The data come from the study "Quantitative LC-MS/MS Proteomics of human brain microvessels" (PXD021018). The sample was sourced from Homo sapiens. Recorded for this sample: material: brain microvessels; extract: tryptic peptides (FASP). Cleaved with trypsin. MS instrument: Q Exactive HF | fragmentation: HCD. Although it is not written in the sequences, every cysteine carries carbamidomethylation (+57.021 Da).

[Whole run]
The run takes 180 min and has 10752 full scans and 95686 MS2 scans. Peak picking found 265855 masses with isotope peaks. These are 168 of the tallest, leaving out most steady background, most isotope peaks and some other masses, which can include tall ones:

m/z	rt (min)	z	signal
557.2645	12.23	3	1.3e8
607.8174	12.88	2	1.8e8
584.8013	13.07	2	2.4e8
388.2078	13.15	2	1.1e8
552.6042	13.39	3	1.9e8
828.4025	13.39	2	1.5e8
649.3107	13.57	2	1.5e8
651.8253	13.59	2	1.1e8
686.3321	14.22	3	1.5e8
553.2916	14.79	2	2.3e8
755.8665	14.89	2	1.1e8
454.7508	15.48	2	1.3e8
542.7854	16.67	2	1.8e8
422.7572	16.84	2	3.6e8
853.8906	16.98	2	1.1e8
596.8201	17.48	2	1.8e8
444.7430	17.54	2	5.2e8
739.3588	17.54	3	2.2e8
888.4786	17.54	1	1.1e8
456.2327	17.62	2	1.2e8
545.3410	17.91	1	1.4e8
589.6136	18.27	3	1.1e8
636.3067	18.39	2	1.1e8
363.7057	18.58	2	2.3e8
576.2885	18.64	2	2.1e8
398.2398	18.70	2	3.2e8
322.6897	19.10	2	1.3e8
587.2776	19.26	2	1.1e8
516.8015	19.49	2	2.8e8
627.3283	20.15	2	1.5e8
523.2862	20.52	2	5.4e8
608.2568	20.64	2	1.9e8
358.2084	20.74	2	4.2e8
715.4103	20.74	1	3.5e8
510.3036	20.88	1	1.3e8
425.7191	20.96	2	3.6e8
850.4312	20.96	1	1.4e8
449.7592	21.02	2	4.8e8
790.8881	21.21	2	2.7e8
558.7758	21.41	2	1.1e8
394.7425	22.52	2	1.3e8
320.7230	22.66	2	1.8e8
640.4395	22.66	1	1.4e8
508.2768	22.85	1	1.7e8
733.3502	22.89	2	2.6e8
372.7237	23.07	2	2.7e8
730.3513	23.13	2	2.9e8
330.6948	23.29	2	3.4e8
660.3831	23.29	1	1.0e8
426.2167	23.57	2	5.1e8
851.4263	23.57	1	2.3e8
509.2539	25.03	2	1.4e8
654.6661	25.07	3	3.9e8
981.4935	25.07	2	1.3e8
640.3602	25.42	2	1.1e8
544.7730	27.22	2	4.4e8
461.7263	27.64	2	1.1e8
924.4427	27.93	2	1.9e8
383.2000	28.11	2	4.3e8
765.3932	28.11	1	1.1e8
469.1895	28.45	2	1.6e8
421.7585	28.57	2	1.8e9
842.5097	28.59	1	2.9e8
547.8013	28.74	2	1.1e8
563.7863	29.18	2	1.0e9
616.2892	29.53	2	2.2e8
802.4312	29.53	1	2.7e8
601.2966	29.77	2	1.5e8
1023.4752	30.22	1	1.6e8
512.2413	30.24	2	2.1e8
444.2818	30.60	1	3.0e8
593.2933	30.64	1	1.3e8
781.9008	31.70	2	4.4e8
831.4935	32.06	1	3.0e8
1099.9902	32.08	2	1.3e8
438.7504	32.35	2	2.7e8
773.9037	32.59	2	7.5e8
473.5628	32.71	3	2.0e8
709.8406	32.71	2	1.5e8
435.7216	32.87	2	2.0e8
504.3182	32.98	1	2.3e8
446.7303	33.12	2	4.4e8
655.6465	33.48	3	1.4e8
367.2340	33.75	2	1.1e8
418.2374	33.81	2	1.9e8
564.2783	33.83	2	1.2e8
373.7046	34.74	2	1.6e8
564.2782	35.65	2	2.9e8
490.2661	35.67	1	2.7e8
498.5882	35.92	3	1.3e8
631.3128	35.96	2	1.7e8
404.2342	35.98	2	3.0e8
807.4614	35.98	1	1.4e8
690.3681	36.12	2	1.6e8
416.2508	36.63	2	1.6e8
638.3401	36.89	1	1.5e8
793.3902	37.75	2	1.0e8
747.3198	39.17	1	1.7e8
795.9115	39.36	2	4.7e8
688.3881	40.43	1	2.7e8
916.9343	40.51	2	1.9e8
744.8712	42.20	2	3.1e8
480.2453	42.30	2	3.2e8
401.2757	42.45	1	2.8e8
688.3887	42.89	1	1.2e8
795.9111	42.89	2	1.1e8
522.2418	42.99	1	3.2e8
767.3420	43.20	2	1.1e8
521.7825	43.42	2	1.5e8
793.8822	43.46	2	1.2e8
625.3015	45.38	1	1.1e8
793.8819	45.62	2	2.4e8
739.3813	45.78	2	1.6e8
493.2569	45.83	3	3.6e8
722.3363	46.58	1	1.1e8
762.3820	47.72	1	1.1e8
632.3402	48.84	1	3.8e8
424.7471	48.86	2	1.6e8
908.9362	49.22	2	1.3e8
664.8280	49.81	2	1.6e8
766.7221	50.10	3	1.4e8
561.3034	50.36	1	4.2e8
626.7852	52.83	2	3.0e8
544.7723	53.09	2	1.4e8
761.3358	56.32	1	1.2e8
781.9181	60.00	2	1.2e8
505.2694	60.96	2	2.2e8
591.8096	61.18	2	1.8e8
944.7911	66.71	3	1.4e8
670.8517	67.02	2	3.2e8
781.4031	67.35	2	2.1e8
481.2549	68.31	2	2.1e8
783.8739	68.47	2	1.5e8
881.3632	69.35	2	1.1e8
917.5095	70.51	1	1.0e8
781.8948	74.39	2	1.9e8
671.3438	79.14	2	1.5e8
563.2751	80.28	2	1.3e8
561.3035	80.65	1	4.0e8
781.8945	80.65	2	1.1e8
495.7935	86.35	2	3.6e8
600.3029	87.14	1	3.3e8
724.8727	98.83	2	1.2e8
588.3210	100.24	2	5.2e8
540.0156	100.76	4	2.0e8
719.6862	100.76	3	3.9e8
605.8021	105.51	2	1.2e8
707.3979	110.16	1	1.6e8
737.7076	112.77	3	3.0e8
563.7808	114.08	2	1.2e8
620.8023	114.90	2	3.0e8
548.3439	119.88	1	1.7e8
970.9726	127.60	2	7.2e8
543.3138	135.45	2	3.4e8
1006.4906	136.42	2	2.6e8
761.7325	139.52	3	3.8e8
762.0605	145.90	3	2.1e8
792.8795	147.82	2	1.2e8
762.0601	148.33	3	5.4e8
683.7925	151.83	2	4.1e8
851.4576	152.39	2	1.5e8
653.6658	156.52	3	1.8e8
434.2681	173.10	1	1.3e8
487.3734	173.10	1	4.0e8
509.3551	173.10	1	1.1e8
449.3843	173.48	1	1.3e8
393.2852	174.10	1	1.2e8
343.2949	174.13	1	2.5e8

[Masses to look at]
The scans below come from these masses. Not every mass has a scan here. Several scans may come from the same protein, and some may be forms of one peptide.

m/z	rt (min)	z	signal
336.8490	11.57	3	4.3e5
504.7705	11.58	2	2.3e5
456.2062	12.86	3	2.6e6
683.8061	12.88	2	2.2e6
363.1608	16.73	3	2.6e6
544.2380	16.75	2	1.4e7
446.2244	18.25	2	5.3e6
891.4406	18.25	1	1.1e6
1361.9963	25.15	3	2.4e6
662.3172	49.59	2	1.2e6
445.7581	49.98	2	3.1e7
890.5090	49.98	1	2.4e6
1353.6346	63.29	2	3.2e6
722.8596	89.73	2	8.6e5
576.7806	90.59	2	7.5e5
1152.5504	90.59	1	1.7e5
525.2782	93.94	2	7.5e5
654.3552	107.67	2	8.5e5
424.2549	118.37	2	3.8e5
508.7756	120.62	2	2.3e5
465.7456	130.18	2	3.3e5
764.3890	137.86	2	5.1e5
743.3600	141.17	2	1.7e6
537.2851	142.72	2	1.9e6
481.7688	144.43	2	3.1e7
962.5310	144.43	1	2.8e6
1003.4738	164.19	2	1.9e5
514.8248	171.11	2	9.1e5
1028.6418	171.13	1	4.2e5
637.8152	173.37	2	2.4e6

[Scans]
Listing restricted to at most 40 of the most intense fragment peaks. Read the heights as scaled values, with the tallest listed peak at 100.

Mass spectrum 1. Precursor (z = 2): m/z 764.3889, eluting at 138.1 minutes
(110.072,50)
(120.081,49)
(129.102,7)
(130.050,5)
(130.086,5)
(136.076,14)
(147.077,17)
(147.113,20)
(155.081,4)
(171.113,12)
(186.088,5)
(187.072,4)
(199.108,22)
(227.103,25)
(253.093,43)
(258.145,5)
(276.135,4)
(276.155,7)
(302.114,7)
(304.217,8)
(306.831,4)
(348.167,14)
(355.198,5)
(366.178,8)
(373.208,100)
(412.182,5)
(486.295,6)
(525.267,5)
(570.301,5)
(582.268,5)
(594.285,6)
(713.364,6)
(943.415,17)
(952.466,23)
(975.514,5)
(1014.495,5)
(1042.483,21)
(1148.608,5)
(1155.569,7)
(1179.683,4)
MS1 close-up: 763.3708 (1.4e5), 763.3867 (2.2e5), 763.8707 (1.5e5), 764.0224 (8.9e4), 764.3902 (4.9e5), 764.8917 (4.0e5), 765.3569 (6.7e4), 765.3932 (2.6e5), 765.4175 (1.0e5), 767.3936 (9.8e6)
Peak annotations:
  373.208 y3
  110.072 Imm-H
  120.081 Imm-F
  253.093 b2
  227.103 internal PE
  199.108 internal PE-CO
  1042.483 b9
  147.113 y1
  943.415 b8
  348.167 b3-H2O
  366.178 b3
  1155.569 b10
  276.155 y2
  129.102 y1-H2O
  486.295 y4
  713.364 b6
  582.268 b5-H2O
  130.086 y1-NH3
  258.145 y2-H2O
  355.198 y3-H2O
  1014.495 a9
Proposed sequence: HDLSFLDDVIPEK (near certain, 99%)
From: Electrogenic sodium bicarbonate cotransporter 1 (SLC4A4, Q9Y6R1)

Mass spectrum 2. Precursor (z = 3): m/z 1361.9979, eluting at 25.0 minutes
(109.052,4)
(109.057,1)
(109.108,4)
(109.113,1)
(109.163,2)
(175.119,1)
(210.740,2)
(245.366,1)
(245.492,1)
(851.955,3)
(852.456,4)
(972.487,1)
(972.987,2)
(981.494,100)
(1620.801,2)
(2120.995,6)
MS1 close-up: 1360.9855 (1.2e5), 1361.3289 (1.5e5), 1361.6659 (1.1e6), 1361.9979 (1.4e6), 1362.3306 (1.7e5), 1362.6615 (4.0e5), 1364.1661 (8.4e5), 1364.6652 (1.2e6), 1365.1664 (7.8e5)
Peak annotations:
  981.494 b20²⁺
  2120.995 y17
  972.987 b20-NH3²⁺
  972.487 b20-H2O²⁺
Proposed sequence: GYNPAEVGAAGKGYLWKAAGMNMEEEEELQQNLWGLK isolated at M+2 (long shot, 35%)
From: Translation initiation factor eIF2B subunit epsilon (EIF2B5, Q13144), if the peptide is right

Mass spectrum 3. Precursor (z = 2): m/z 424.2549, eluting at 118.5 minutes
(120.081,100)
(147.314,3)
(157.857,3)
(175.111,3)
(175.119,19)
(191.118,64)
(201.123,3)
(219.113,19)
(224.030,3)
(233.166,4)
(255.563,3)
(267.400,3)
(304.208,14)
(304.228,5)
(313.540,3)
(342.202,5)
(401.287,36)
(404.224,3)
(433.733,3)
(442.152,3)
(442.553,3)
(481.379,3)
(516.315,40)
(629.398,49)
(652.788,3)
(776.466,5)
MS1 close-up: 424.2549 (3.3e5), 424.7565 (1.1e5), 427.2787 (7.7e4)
Peak annotations:
  120.081 Imm-F
  191.118 a2
  629.398 y5
  516.315 y4
  401.287 y3
  175.119 y1
  219.113 b2
  342.202 internal LDL
  776.466 y6
Proposed sequence: AFLDLIR (near certain, 99%)
From: Excitatory amino acid transporter 2 (SLC1A2, P43004) (or a close relative)

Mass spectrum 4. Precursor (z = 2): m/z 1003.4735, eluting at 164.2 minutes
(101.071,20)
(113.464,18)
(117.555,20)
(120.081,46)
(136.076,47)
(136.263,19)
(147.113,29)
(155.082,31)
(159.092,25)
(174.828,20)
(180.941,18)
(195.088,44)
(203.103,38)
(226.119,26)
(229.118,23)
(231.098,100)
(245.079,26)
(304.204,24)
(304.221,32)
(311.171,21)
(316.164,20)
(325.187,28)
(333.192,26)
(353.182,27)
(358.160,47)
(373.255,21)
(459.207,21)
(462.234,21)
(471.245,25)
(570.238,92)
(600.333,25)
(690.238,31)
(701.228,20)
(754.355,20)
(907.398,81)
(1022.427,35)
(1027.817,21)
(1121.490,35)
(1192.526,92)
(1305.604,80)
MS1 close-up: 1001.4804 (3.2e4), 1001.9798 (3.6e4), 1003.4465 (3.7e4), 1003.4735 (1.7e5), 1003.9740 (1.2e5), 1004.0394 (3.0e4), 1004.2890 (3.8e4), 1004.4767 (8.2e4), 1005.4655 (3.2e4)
Peak annotations:
  231.098 b2
  570.238 b5-H2O
  1192.526 y10
  907.398 y7
  1305.604 y11
  358.160 internal ELD
  203.103 a2
  1022.427 y8
  1121.490 y9
  147.113 y1
  333.192 y2
  245.079 internal DE
  159.092 Imm-W
  471.245 internal LDEL
  229.118 internal LD
  462.234 y3
  459.207 b4
  316.164 y2-NH3
  101.071 Imm-Q
Proposed sequence: TELDELLAVDGQEMEWK (near certain, 99%)
From: Electrogenic sodium bicarbonate cotransporter 1 (SLC4A4, Q9Y6R1)

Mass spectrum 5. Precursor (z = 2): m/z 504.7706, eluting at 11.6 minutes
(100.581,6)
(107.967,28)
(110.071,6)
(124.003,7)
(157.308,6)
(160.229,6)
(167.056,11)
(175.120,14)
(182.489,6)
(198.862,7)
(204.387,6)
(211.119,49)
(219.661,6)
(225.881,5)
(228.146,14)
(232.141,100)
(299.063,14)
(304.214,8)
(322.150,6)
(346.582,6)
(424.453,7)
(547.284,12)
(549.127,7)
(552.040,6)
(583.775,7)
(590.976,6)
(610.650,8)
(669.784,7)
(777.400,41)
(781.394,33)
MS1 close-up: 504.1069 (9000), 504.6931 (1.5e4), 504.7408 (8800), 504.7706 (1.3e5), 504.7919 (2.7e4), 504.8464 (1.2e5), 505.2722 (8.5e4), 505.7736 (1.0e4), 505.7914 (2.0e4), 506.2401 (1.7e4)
Peak annotations:
  232.141 y2
  211.119 b2-NH3
  777.400 b7
  781.394 y7
  175.120 y1
  228.146 b2
  547.284 y5
  110.071 Imm-H
  322.150 internal PHS
Proposed sequence: ARPHSIDGR (near certain, 98%)
From: Heterogeneous nuclear ribonucleoproteins A2/B1 (HNRNPA2B1, P22626)

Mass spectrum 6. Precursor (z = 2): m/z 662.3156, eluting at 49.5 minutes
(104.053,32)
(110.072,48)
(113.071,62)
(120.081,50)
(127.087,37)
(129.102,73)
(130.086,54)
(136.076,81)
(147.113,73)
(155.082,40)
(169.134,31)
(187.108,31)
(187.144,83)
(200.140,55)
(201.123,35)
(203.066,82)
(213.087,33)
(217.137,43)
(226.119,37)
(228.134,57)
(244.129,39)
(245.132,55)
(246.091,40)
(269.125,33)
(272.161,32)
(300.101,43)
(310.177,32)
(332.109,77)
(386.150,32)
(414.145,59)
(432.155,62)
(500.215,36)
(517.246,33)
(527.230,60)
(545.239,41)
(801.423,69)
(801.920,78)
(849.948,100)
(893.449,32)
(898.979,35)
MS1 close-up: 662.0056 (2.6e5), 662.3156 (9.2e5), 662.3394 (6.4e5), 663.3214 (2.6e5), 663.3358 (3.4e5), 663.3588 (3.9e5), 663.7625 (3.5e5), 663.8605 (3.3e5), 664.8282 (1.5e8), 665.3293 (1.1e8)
Peak annotations:
  203.066 b2
  136.076 Imm-Y
  332.109 b3
  147.113 y1
  129.102 y1-H2O
  130.086 y1-NH3
  120.081 Imm-F
  110.072 Imm-H
  893.449 y7
  310.177 y2
Proposed sequence: SDEVFHDIAYK (near certain, 99%)
From: Electrogenic sodium bicarbonate cotransporter 1 (SLC4A4, Q9Y6R1)

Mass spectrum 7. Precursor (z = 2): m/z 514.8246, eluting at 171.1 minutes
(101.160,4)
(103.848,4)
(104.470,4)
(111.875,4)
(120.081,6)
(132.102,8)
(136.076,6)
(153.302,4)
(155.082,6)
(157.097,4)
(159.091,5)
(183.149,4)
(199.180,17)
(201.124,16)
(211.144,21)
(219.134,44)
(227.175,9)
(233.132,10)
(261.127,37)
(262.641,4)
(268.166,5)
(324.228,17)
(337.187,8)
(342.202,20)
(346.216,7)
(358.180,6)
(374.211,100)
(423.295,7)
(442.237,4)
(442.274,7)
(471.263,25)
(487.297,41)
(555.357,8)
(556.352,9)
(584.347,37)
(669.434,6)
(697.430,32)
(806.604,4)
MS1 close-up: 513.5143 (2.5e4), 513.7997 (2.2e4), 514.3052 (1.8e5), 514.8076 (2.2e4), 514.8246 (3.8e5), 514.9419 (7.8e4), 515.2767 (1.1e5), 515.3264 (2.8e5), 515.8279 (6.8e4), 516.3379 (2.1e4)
Peak annotations:
  374.211 b3
  219.134 y2
  487.297 b4
  261.127 b2
  584.347 b5
  697.430 b6
  211.144 internal LP
  324.228 internal ILP
  199.180 internal LI-CO
  201.124 y2-H2O
  233.132 a2
  556.352 a5
  227.175 internal LI
  423.295 b4-CH4SO
  346.216 a3
  669.434 a6
  183.149 internal LP-CO
Proposed sequence: M(ox)LILPLIIS (near certain, 99%)
From: Excitatory amino acid transporter 2 (SLC1A2, P43004)

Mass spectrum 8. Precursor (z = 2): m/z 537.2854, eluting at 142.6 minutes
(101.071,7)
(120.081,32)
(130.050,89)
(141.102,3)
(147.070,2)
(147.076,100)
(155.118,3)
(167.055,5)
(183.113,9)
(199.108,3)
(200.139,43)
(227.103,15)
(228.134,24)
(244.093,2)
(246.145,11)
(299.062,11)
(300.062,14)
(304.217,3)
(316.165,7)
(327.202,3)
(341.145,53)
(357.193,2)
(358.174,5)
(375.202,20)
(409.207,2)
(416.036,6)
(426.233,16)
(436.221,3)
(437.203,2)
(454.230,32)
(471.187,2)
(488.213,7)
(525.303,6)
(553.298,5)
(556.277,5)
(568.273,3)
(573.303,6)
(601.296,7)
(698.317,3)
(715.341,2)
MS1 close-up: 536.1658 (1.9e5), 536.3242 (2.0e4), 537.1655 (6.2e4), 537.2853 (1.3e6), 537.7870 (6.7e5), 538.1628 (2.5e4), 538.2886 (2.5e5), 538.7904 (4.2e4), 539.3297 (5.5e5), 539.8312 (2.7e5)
Peak annotations:
  147.076 y1
  130.050 y1-NH3
  341.145 internal PEN
  200.139 a2
  454.230 internal PENL
  120.081 Imm-F
  228.134 b2
  375.202 b3
  227.103 internal PE
  246.145 y2
  101.071 Imm-Q
  601.296 b5
  488.213 internal FPEN
  573.303 a5
  553.298 internal PENLV
  358.174 b3-NH3
  698.317 b6-NH3
  199.108 internal PE-CO
  327.202 internal NLV
  715.341 b6
  357.193 b3-H2O
  244.093 internal EN
Proposed sequence: NLFPENLVQ (near certain, 99%)
From: Excitatory amino acid transporter 2 (SLC1A2, P43004)

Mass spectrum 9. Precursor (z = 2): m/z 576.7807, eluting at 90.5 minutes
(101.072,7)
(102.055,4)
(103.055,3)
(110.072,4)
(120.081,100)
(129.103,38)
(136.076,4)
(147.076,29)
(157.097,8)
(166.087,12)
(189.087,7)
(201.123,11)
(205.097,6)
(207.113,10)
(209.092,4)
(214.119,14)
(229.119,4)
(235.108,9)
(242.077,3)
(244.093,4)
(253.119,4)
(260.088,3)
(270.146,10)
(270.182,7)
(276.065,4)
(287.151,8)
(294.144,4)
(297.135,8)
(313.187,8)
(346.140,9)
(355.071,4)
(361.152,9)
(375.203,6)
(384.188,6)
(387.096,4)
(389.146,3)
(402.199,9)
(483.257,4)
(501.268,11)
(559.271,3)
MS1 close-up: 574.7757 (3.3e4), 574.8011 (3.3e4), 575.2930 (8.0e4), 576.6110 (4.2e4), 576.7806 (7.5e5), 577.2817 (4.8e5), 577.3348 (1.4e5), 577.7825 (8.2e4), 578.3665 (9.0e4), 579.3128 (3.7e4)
Peak annotations:
  120.081 Imm-F
  129.103 internal VG-CO
  147.076 y2
  214.119 internal VN
  501.268 b5
  270.146 b3-H2O
  207.113 internal SF-CO
  235.108 internal SF
  402.199 b4
  157.097 internal VG
  313.187 internal VNV
  189.087 b2
  205.097 internal FG
  384.188 b4-H2O
  483.257 b5-H2O
  294.144 y3
  260.088 internal GDS
  242.077 internal GDS-H2O
Proposed sequence: TSVNVVGDSFGA (very likely, 85%)
From: Excitatory amino acid transporter 2 (SLC1A2, P43004)

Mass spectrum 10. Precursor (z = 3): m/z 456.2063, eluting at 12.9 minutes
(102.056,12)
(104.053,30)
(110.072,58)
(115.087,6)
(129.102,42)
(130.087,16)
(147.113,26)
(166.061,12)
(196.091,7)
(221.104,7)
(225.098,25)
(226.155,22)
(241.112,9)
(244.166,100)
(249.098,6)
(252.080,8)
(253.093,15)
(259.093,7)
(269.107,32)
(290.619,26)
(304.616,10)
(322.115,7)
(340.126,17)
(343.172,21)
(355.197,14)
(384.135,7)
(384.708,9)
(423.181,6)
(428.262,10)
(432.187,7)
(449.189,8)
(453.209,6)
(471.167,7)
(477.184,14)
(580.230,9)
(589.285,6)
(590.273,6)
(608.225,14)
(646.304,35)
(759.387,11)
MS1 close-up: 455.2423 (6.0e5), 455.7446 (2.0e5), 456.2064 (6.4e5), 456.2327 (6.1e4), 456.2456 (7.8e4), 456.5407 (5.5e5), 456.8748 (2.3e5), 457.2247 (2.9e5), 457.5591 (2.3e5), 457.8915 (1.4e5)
Peak annotations:
  244.166 y2
  110.072 Imm-H
  129.102 y1-H2O
  646.304 y6
  269.107 b2
  104.053 Imm-M
  147.113 y1
  225.098 internal SH
  226.155 y2-H2O
  340.126 internal HDS
  130.087 y1-NH3
  253.093 internal HD
  608.225 b5
  477.184 internal HDSH
  355.197 y3-H2O
  102.056 Imm-E
  759.387 y7
  304.616 b5²⁺
  241.112 a2
  580.230 a5
  322.115 internal HDS-H2O
  384.135 b3
  471.167 b4
  259.093 internal EE
  589.285 y5
  453.209 internal DSHL
Proposed sequence: MHDSHLGSEEPK (near certain, 99%)
From: Excitatory amino acid transporter 2 (SLC1A2, P43004)

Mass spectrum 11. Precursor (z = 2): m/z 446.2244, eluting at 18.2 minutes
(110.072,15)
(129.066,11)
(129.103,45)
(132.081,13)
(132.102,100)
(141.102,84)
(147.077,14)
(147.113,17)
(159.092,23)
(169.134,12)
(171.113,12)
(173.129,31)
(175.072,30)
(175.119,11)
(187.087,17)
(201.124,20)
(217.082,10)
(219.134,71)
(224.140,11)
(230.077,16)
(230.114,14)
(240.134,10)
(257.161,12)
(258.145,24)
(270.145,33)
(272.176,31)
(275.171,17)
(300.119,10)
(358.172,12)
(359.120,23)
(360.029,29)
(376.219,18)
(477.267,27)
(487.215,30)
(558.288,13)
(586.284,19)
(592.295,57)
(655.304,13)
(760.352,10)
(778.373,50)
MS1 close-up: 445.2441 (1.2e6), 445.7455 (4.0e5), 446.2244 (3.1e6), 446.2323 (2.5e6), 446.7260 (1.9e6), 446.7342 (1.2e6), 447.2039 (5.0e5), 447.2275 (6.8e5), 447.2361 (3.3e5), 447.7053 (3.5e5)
Peak annotations:
  132.102 y1
  219.134 y2
  487.215 b4
  359.120 internal NDE
  201.124 y2-H2O
  586.284 b5
  558.288 a5
  655.304 b6-H2O
  358.172 b3
  760.352 b7
Proposed sequence: KNDEVSSL (near certain, 99%)
From: Excitatory amino acid transporter 2 (SLC1A2, P43004)

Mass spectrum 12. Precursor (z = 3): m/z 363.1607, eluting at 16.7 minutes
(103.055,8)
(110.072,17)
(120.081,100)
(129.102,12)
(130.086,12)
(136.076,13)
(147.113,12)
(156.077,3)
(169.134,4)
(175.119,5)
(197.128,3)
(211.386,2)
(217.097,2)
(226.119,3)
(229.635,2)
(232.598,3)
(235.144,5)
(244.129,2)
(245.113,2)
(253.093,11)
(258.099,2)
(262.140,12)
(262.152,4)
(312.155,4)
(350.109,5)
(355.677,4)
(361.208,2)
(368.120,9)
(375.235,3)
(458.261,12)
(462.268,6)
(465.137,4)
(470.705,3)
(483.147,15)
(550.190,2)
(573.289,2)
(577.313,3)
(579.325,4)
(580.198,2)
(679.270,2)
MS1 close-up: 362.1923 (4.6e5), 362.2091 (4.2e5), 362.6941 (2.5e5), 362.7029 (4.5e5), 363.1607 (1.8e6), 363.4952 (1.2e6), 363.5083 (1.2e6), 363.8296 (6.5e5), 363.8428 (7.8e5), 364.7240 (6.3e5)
Peak annotations:
  120.081 Imm-F
  110.072 Imm-H
  483.147 internal DDHD
  262.140 y2
  147.113 y1
  130.086 y1-NH3
  129.102 y1-H2O
  458.261 y4
  253.093 internal DH
  368.120 internal DDH
  312.155 internal DPV
  355.677 y6²⁺
  169.134 internal PV-CO
  470.705 y8²⁺
  197.128 internal PV
  361.208 y3
  244.129 y2-H2O
  573.289 y5
  258.099 b4²⁺
  245.113 y2-NH3
  229.635 y4²⁺
Proposed sequence: FDDHDPVDK (near certain, 99%)
From: Heterogeneous nuclear ribonucleoproteins A2/B1 (HNRNPA2B1, P22626)

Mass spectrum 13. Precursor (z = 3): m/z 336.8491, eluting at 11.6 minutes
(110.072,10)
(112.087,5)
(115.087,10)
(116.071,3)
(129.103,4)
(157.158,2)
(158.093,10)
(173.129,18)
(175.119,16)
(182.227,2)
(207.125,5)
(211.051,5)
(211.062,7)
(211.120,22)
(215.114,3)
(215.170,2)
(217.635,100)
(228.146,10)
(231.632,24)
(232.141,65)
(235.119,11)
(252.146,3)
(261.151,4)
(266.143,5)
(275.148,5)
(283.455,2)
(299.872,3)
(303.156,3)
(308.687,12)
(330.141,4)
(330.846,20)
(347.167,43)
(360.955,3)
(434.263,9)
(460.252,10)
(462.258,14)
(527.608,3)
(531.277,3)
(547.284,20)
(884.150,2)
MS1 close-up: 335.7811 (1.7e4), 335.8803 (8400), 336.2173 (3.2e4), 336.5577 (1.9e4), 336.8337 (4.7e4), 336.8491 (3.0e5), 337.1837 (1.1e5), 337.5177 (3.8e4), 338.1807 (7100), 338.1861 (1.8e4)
The same neutral mass as scan 5, in a different charge state and at about the same time. The peaks in common include that scan's b2, y1, y2 and y5.
Peak annotations:
  232.141 y2
  347.167 y3
  231.632 b4²⁺
  211.120 b2-NH3
  547.284 y5
  330.846 parent-H2O³⁺
  175.119 y1
  462.258 b4
  235.119 internal PH
  158.093 y1-NH3
  460.252 y4
  110.072 Imm-H
  228.146 b2
  434.263 a4
  275.148 b5²⁺
  112.087 Imm-R-NH3
  266.143 b5-H2O²⁺
  207.125 internal PH-CO
  330.141 y3-NH3
  531.277 b5-H2O
  215.114 y2-NH3
Proposed sequence: ARPHSIDGR (near certain, 99%)
From: Heterogeneous nuclear ribonucleoproteins A2/B1 (HNRNPA2B1, P22626)

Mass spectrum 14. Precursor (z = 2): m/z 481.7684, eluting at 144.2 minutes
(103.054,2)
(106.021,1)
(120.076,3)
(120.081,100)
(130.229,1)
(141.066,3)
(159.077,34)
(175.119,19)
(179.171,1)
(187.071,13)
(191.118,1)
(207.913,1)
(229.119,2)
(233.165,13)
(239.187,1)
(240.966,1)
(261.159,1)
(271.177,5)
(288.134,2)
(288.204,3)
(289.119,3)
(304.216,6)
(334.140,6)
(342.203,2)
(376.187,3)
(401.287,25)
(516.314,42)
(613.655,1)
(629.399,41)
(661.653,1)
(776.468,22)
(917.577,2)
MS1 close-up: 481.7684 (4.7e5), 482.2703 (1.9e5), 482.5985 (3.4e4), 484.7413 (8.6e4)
Compared with scan 3, this peptide measures about 115.03 Da heavier. Recurring here: scan 3's y1, y3, y4, y5 and y6. Moved by the same mass: scan 3's b2 to 334.140 (b3 here).
Peak annotations:
  120.081 Imm-F
  516.314 y4
  629.399 y5
  159.077 a2
  401.287 y3
  776.468 y6
  175.119 y1
  187.071 b2
  233.165 internal FL-CO
  334.140 b3
  271.177 y2-NH3
  376.187 internal FLD
  288.204 y2
  342.203 internal LDL
  229.119 internal LD
  261.159 internal FL
Proposed sequence: DAFLDLIR (near certain, 99%)
From: Excitatory amino acid transporter 2 (SLC1A2, P43004) (or a close relative)

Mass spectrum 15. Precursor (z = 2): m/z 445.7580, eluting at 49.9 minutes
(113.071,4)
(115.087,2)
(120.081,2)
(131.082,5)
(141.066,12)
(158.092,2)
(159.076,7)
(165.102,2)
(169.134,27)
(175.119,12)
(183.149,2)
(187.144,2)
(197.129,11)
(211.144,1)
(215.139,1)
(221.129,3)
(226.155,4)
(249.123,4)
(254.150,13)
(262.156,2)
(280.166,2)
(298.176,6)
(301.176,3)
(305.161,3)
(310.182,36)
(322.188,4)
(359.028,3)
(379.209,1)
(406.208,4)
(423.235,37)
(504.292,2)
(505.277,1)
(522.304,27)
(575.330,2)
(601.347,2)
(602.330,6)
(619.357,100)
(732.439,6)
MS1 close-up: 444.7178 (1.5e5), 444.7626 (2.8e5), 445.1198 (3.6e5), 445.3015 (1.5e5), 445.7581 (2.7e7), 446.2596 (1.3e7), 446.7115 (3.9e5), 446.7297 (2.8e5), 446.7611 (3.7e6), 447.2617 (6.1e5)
Peak annotations:
  619.357 y5
  423.235 y3
  310.182 y5²⁺
  522.304 y4
  169.134 internal PV-CO
  254.150 b3-H2O
  175.119 y1
  141.066 b2-H2O
  197.129 internal PV
  159.076 b2
  602.330 y5-NH3
  732.439 y6
  298.176 internal PVT
  131.082 a2
  406.208 y3-NH3
  249.123 internal TF
  322.188 y2
  301.176 y5-H2O²⁺
  305.161 y2-NH3
  221.129 internal TF-CO
  601.347 y5-H2O
  158.092 y1-NH3
  187.144 internal TL-CO
  280.166 internal PVT-H2O
  183.149 internal LP-CO
  504.292 y4-H2O
  120.081 Imm-F
  215.139 internal TL
  505.277 y4-NH3
  211.144 internal LP
Proposed sequence: GTLPVTFR (near certain, 99%)
From: Excitatory amino acid transporter 2 (SLC1A2, P43004)

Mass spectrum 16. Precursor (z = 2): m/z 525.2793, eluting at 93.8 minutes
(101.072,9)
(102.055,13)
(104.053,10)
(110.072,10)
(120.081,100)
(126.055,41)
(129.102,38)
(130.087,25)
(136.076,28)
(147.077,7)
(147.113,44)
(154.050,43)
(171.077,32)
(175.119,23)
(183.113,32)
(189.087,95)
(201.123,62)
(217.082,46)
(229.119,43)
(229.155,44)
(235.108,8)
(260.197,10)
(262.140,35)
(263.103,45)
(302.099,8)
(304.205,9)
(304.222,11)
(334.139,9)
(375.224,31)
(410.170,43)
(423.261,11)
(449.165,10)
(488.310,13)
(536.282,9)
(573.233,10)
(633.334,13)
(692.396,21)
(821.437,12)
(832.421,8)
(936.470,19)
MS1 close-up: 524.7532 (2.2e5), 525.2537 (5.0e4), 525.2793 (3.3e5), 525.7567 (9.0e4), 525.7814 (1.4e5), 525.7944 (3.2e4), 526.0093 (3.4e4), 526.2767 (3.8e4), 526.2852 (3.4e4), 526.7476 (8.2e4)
Peak annotations:
  120.081 Imm-F
  201.123 a2
  147.113 y1
  229.119 b2
  129.102 y1-H2O
  262.140 y2
  375.224 y3
  130.087 y1-NH3
  692.396 y6
  936.470 y8
  102.055 Imm-E
  488.310 y4
  821.437 y7
  449.165 internal DEGF
  334.139 internal EGF
  302.099 internal DEG
Proposed sequence: LDEGFLLDK (near certain, 99%)
From: T-complex protein 1 subunit beta (CCT2, P78371)

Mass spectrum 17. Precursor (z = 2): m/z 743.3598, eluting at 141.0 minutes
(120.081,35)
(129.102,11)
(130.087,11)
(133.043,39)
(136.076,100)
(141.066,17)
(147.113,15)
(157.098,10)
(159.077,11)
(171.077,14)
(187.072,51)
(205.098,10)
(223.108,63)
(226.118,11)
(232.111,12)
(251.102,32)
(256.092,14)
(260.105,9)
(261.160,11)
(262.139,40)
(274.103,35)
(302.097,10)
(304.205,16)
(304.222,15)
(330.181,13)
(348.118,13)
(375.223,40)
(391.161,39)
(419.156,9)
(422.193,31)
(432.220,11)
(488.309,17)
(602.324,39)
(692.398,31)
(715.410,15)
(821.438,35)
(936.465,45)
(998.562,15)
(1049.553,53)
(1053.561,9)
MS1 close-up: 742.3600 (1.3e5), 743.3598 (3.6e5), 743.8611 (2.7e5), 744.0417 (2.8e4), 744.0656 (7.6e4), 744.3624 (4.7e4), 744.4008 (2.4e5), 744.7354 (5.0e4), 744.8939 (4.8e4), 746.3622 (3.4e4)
Against scan 16, this peptide measures about 436.16 Da heavier. Shared peaks include scan 16's y1, y2, y3, y4, y6, y7 and y8.
Peak annotations:
  136.076 Imm-Y
  223.108 internal SY-CO
  1049.553 y9
  187.072 b2
  936.465 y8
  375.223 y3
  262.139 y2
  274.103 b3
  120.081 Imm-F
  821.438 y7
  251.102 internal SY
  692.398 y6
  488.309 y4
  147.113 y1
  256.092 b3-H2O
  130.087 y1-NH3
  159.077 a2
  261.160 internal FL
  129.102 y1-H2O
  205.098 internal GF
  302.097 internal DEG
  419.156 b4-H2O
Proposed sequence: ADSYLDEGFLLDK (near certain, 99%)
From: T-complex protein 1 subunit beta (CCT2, P78371)

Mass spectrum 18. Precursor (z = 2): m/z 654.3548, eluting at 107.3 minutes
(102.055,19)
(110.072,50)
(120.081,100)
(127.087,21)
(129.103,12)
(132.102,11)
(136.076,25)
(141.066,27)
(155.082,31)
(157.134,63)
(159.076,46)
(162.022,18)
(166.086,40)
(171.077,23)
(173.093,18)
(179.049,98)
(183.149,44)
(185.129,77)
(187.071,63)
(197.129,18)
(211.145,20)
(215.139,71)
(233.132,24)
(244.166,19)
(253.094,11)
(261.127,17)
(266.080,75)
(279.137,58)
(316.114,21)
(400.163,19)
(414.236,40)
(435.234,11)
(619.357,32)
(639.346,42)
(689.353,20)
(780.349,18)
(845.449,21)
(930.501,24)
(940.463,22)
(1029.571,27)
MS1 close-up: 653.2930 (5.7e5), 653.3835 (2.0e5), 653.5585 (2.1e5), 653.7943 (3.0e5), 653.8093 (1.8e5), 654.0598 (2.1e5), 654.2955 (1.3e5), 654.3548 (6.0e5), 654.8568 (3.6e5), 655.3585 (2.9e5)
Peak annotations:
  185.129 b2
  215.139 y2-CH4SO
  157.134 a2
  279.137 y2
  110.072 Imm-H
  619.357 b6
  1029.571 b10
  930.501 b9
  689.353 y6
  244.166 a3
  261.127 y2-H2O
  435.234 internal SPIH
  132.102 y1
Proposed sequence: LASPIHPDVVM(ox)L (likely, 75%)
From: Excitatory amino acid transporter 2 (SLC1A2, P43004), if the peptide is right

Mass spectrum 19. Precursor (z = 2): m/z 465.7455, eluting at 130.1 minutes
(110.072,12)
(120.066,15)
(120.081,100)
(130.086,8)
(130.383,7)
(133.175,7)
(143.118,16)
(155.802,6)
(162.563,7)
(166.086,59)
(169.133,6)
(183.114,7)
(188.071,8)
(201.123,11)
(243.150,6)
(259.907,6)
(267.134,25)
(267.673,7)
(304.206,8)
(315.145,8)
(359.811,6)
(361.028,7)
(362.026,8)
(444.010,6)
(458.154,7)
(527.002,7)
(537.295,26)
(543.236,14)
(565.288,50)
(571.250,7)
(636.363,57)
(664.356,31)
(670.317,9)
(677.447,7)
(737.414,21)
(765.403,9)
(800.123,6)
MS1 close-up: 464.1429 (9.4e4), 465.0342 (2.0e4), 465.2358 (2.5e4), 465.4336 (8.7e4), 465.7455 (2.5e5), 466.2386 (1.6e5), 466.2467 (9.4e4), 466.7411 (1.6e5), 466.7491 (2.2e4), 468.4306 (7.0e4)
Peak annotations:
  120.081 Imm-F
  166.086 y1
  636.363 a6
  565.288 b5
  664.356 b6
  537.295 a5
  267.134 y2
  737.414 a7
  201.123 internal VT
  765.403 b7
  183.114 internal VT-H2O
Proposed sequence: RGFGFVTF (toss-up, 40%)
From: Heterogeneous nuclear ribonucleoproteins A2/B1 (HNRNPA2B1, P22626) (or a close relative), if the peptide is right

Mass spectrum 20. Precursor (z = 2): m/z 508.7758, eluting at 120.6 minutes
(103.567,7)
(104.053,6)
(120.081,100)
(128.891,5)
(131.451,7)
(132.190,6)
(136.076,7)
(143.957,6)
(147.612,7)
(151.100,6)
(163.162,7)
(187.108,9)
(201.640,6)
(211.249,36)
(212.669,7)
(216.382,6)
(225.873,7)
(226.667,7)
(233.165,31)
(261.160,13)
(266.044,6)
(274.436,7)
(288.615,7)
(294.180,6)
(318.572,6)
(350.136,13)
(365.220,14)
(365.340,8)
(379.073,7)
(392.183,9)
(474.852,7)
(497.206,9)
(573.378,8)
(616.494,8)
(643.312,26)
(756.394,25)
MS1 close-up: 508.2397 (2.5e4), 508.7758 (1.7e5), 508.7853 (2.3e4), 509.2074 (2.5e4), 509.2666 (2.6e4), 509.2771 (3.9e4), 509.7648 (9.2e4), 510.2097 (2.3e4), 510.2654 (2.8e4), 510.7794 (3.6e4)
Peak annotations:
  120.081 Imm-F
  233.165 a2
  643.312 y5
  756.394 y6
  365.220 y3
  350.136 internal YDA
  261.160 b2
  497.206 internal YDAF
  392.183 internal IYD
  136.076 Imm-Y
  294.180 y2
Proposed sequence: IFIYDAFK (very likely, 95%)
From: Electrogenic sodium bicarbonate cotransporter 1 (SLC4A4, Q9Y6R1)

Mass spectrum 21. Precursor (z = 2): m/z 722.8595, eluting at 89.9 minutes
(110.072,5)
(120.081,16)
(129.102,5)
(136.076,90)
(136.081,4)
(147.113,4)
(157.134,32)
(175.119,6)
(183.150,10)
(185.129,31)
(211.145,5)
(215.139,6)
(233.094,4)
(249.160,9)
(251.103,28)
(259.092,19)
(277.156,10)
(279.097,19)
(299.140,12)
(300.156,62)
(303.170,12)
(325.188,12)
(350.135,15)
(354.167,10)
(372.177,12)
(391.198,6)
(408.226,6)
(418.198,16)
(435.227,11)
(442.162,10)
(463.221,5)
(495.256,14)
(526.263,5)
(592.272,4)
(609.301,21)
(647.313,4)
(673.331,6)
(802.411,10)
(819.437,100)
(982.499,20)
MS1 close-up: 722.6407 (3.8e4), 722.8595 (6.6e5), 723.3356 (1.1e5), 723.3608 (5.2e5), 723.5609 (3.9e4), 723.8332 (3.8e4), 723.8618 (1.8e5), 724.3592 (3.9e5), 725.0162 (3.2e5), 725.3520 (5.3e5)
Peak annotations:
  819.437 y7
  136.076 Imm-Y
  300.156 b3
  157.134 a2
  185.129 b2
  251.103 internal DY-CO
  609.301 y5
  982.499 y8
  279.097 internal DY
  120.081 Imm-F
  350.135 internal ADY
  495.256 y4
  325.188 internal PIN
  435.227 a4
  183.150 internal PI-CO
  802.411 y7-NH3
  442.162 internal DYY
  277.156 y2-NH3
  391.198 y3-NH3
  408.226 y3
  673.331 internal PINSNF
  129.102 y1-H2O
  526.263 internal PINSN
  463.221 b4
  211.145 internal PI
  147.113 y1
  592.272 y5-NH3
Proposed sequence: LADYYPINSNFK (near certain, 99%)
From: Electrogenic sodium bicarbonate cotransporter 1 (SLC4A4, Q9Y6R1)

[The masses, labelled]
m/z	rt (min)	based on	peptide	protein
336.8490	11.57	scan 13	ARPHSIDGR	HNRNPA2B1
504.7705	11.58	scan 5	ARPHSIDGR	HNRNPA2B1
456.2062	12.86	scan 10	MHDSHLGSEEPK	SLC1A2
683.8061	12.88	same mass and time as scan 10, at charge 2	MHDSHLGSEEPK	SLC1A2
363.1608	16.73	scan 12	FDDHDPVDK	HNRNPA2B1
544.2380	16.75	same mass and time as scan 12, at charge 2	FDDHDPVDK	HNRNPA2B1
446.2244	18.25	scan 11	KNDEVSSL	SLC1A2
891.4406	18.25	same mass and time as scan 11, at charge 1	KNDEVSSL	SLC1A2
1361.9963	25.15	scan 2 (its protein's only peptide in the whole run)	GYNPAEVGAAGKGYLWKAAGMNMEEEEELQQNLWGLK isolated at M+2 (only a guess)	EIF2B5, if the peptide is right (rests on one peptide)
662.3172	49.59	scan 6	SDEVFHDIAYK	SLC4A4
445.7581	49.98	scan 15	GTLPVTFR	SLC1A2
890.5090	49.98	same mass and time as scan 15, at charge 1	GTLPVTFR	SLC1A2
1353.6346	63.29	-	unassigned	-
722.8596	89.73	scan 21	LADYYPINSNFK	SLC4A4
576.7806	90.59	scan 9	TSVNVVGDSFGA	SLC1A2
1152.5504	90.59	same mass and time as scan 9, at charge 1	TSVNVVGDSFGA	SLC1A2
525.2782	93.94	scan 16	LDEGFLLDK	CCT2
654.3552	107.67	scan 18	LASPIHPDVVM(ox)L (uncertain)	SLC1A2, if the peptide is right
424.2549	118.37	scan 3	AFLDLIR	SLC1A2 (or a close relative)
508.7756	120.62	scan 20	IFIYDAFK	SLC4A4
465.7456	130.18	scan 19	RGFGFVTF (only a guess)	HNRNPA2B1 (or a close relative), if the peptide is right
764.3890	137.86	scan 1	HDLSFLDDVIPEK	SLC4A4
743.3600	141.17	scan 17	ADSYLDEGFLLDK	CCT2
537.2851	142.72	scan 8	NLFPENLVQ	SLC1A2
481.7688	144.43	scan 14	DAFLDLIR	SLC1A2 (or a close relative)
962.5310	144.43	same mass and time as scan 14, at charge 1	DAFLDLIR	SLC1A2 (or a close relative)
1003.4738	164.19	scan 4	TELDELLAVDGQEMEWK	SLC4A4
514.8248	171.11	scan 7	M(ox)LILPLIIS	SLC1A2
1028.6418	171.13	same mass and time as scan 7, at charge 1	M(ox)LILPLIIS	SLC1A2
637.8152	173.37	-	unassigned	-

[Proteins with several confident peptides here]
- Scans 1, 4, 6, 20 and 21: 5 peptides of Electrogenic sodium bicarbonate cotransporter 1 (SLC4A4, Q9Y6R1). These scans cover residues 110-126, 349-359, 595-602, 607-618 and 997-1009 of its 1079 residues.
- Scans 3, 7, 8, 9, 10, 11, 14 and 15: 8 peptides of Excitatory amino acid transporter 2 (SLC1A2, P43004). These scans cover residues 18-29, 91-99, 158-182, 366-373 and 479-490 of its 574 residues. 2 of the peptides could also come from a close relative. Scan 18 may belong here too.
- Scans 5, 12 and 13: 2 peptides of Heterogeneous nuclear ribonucleoproteins A2/B1 (HNRNPA2B1, P22626). These scans cover residues 81-89 and 160-168 of its 353 residues. Scan 19 may belong here too.
- Scans 16 and 17: 2 peptides of T-complex protein 1 subunit beta (CCT2, P78371). These scans cover residues 210-222 of its 535 residues.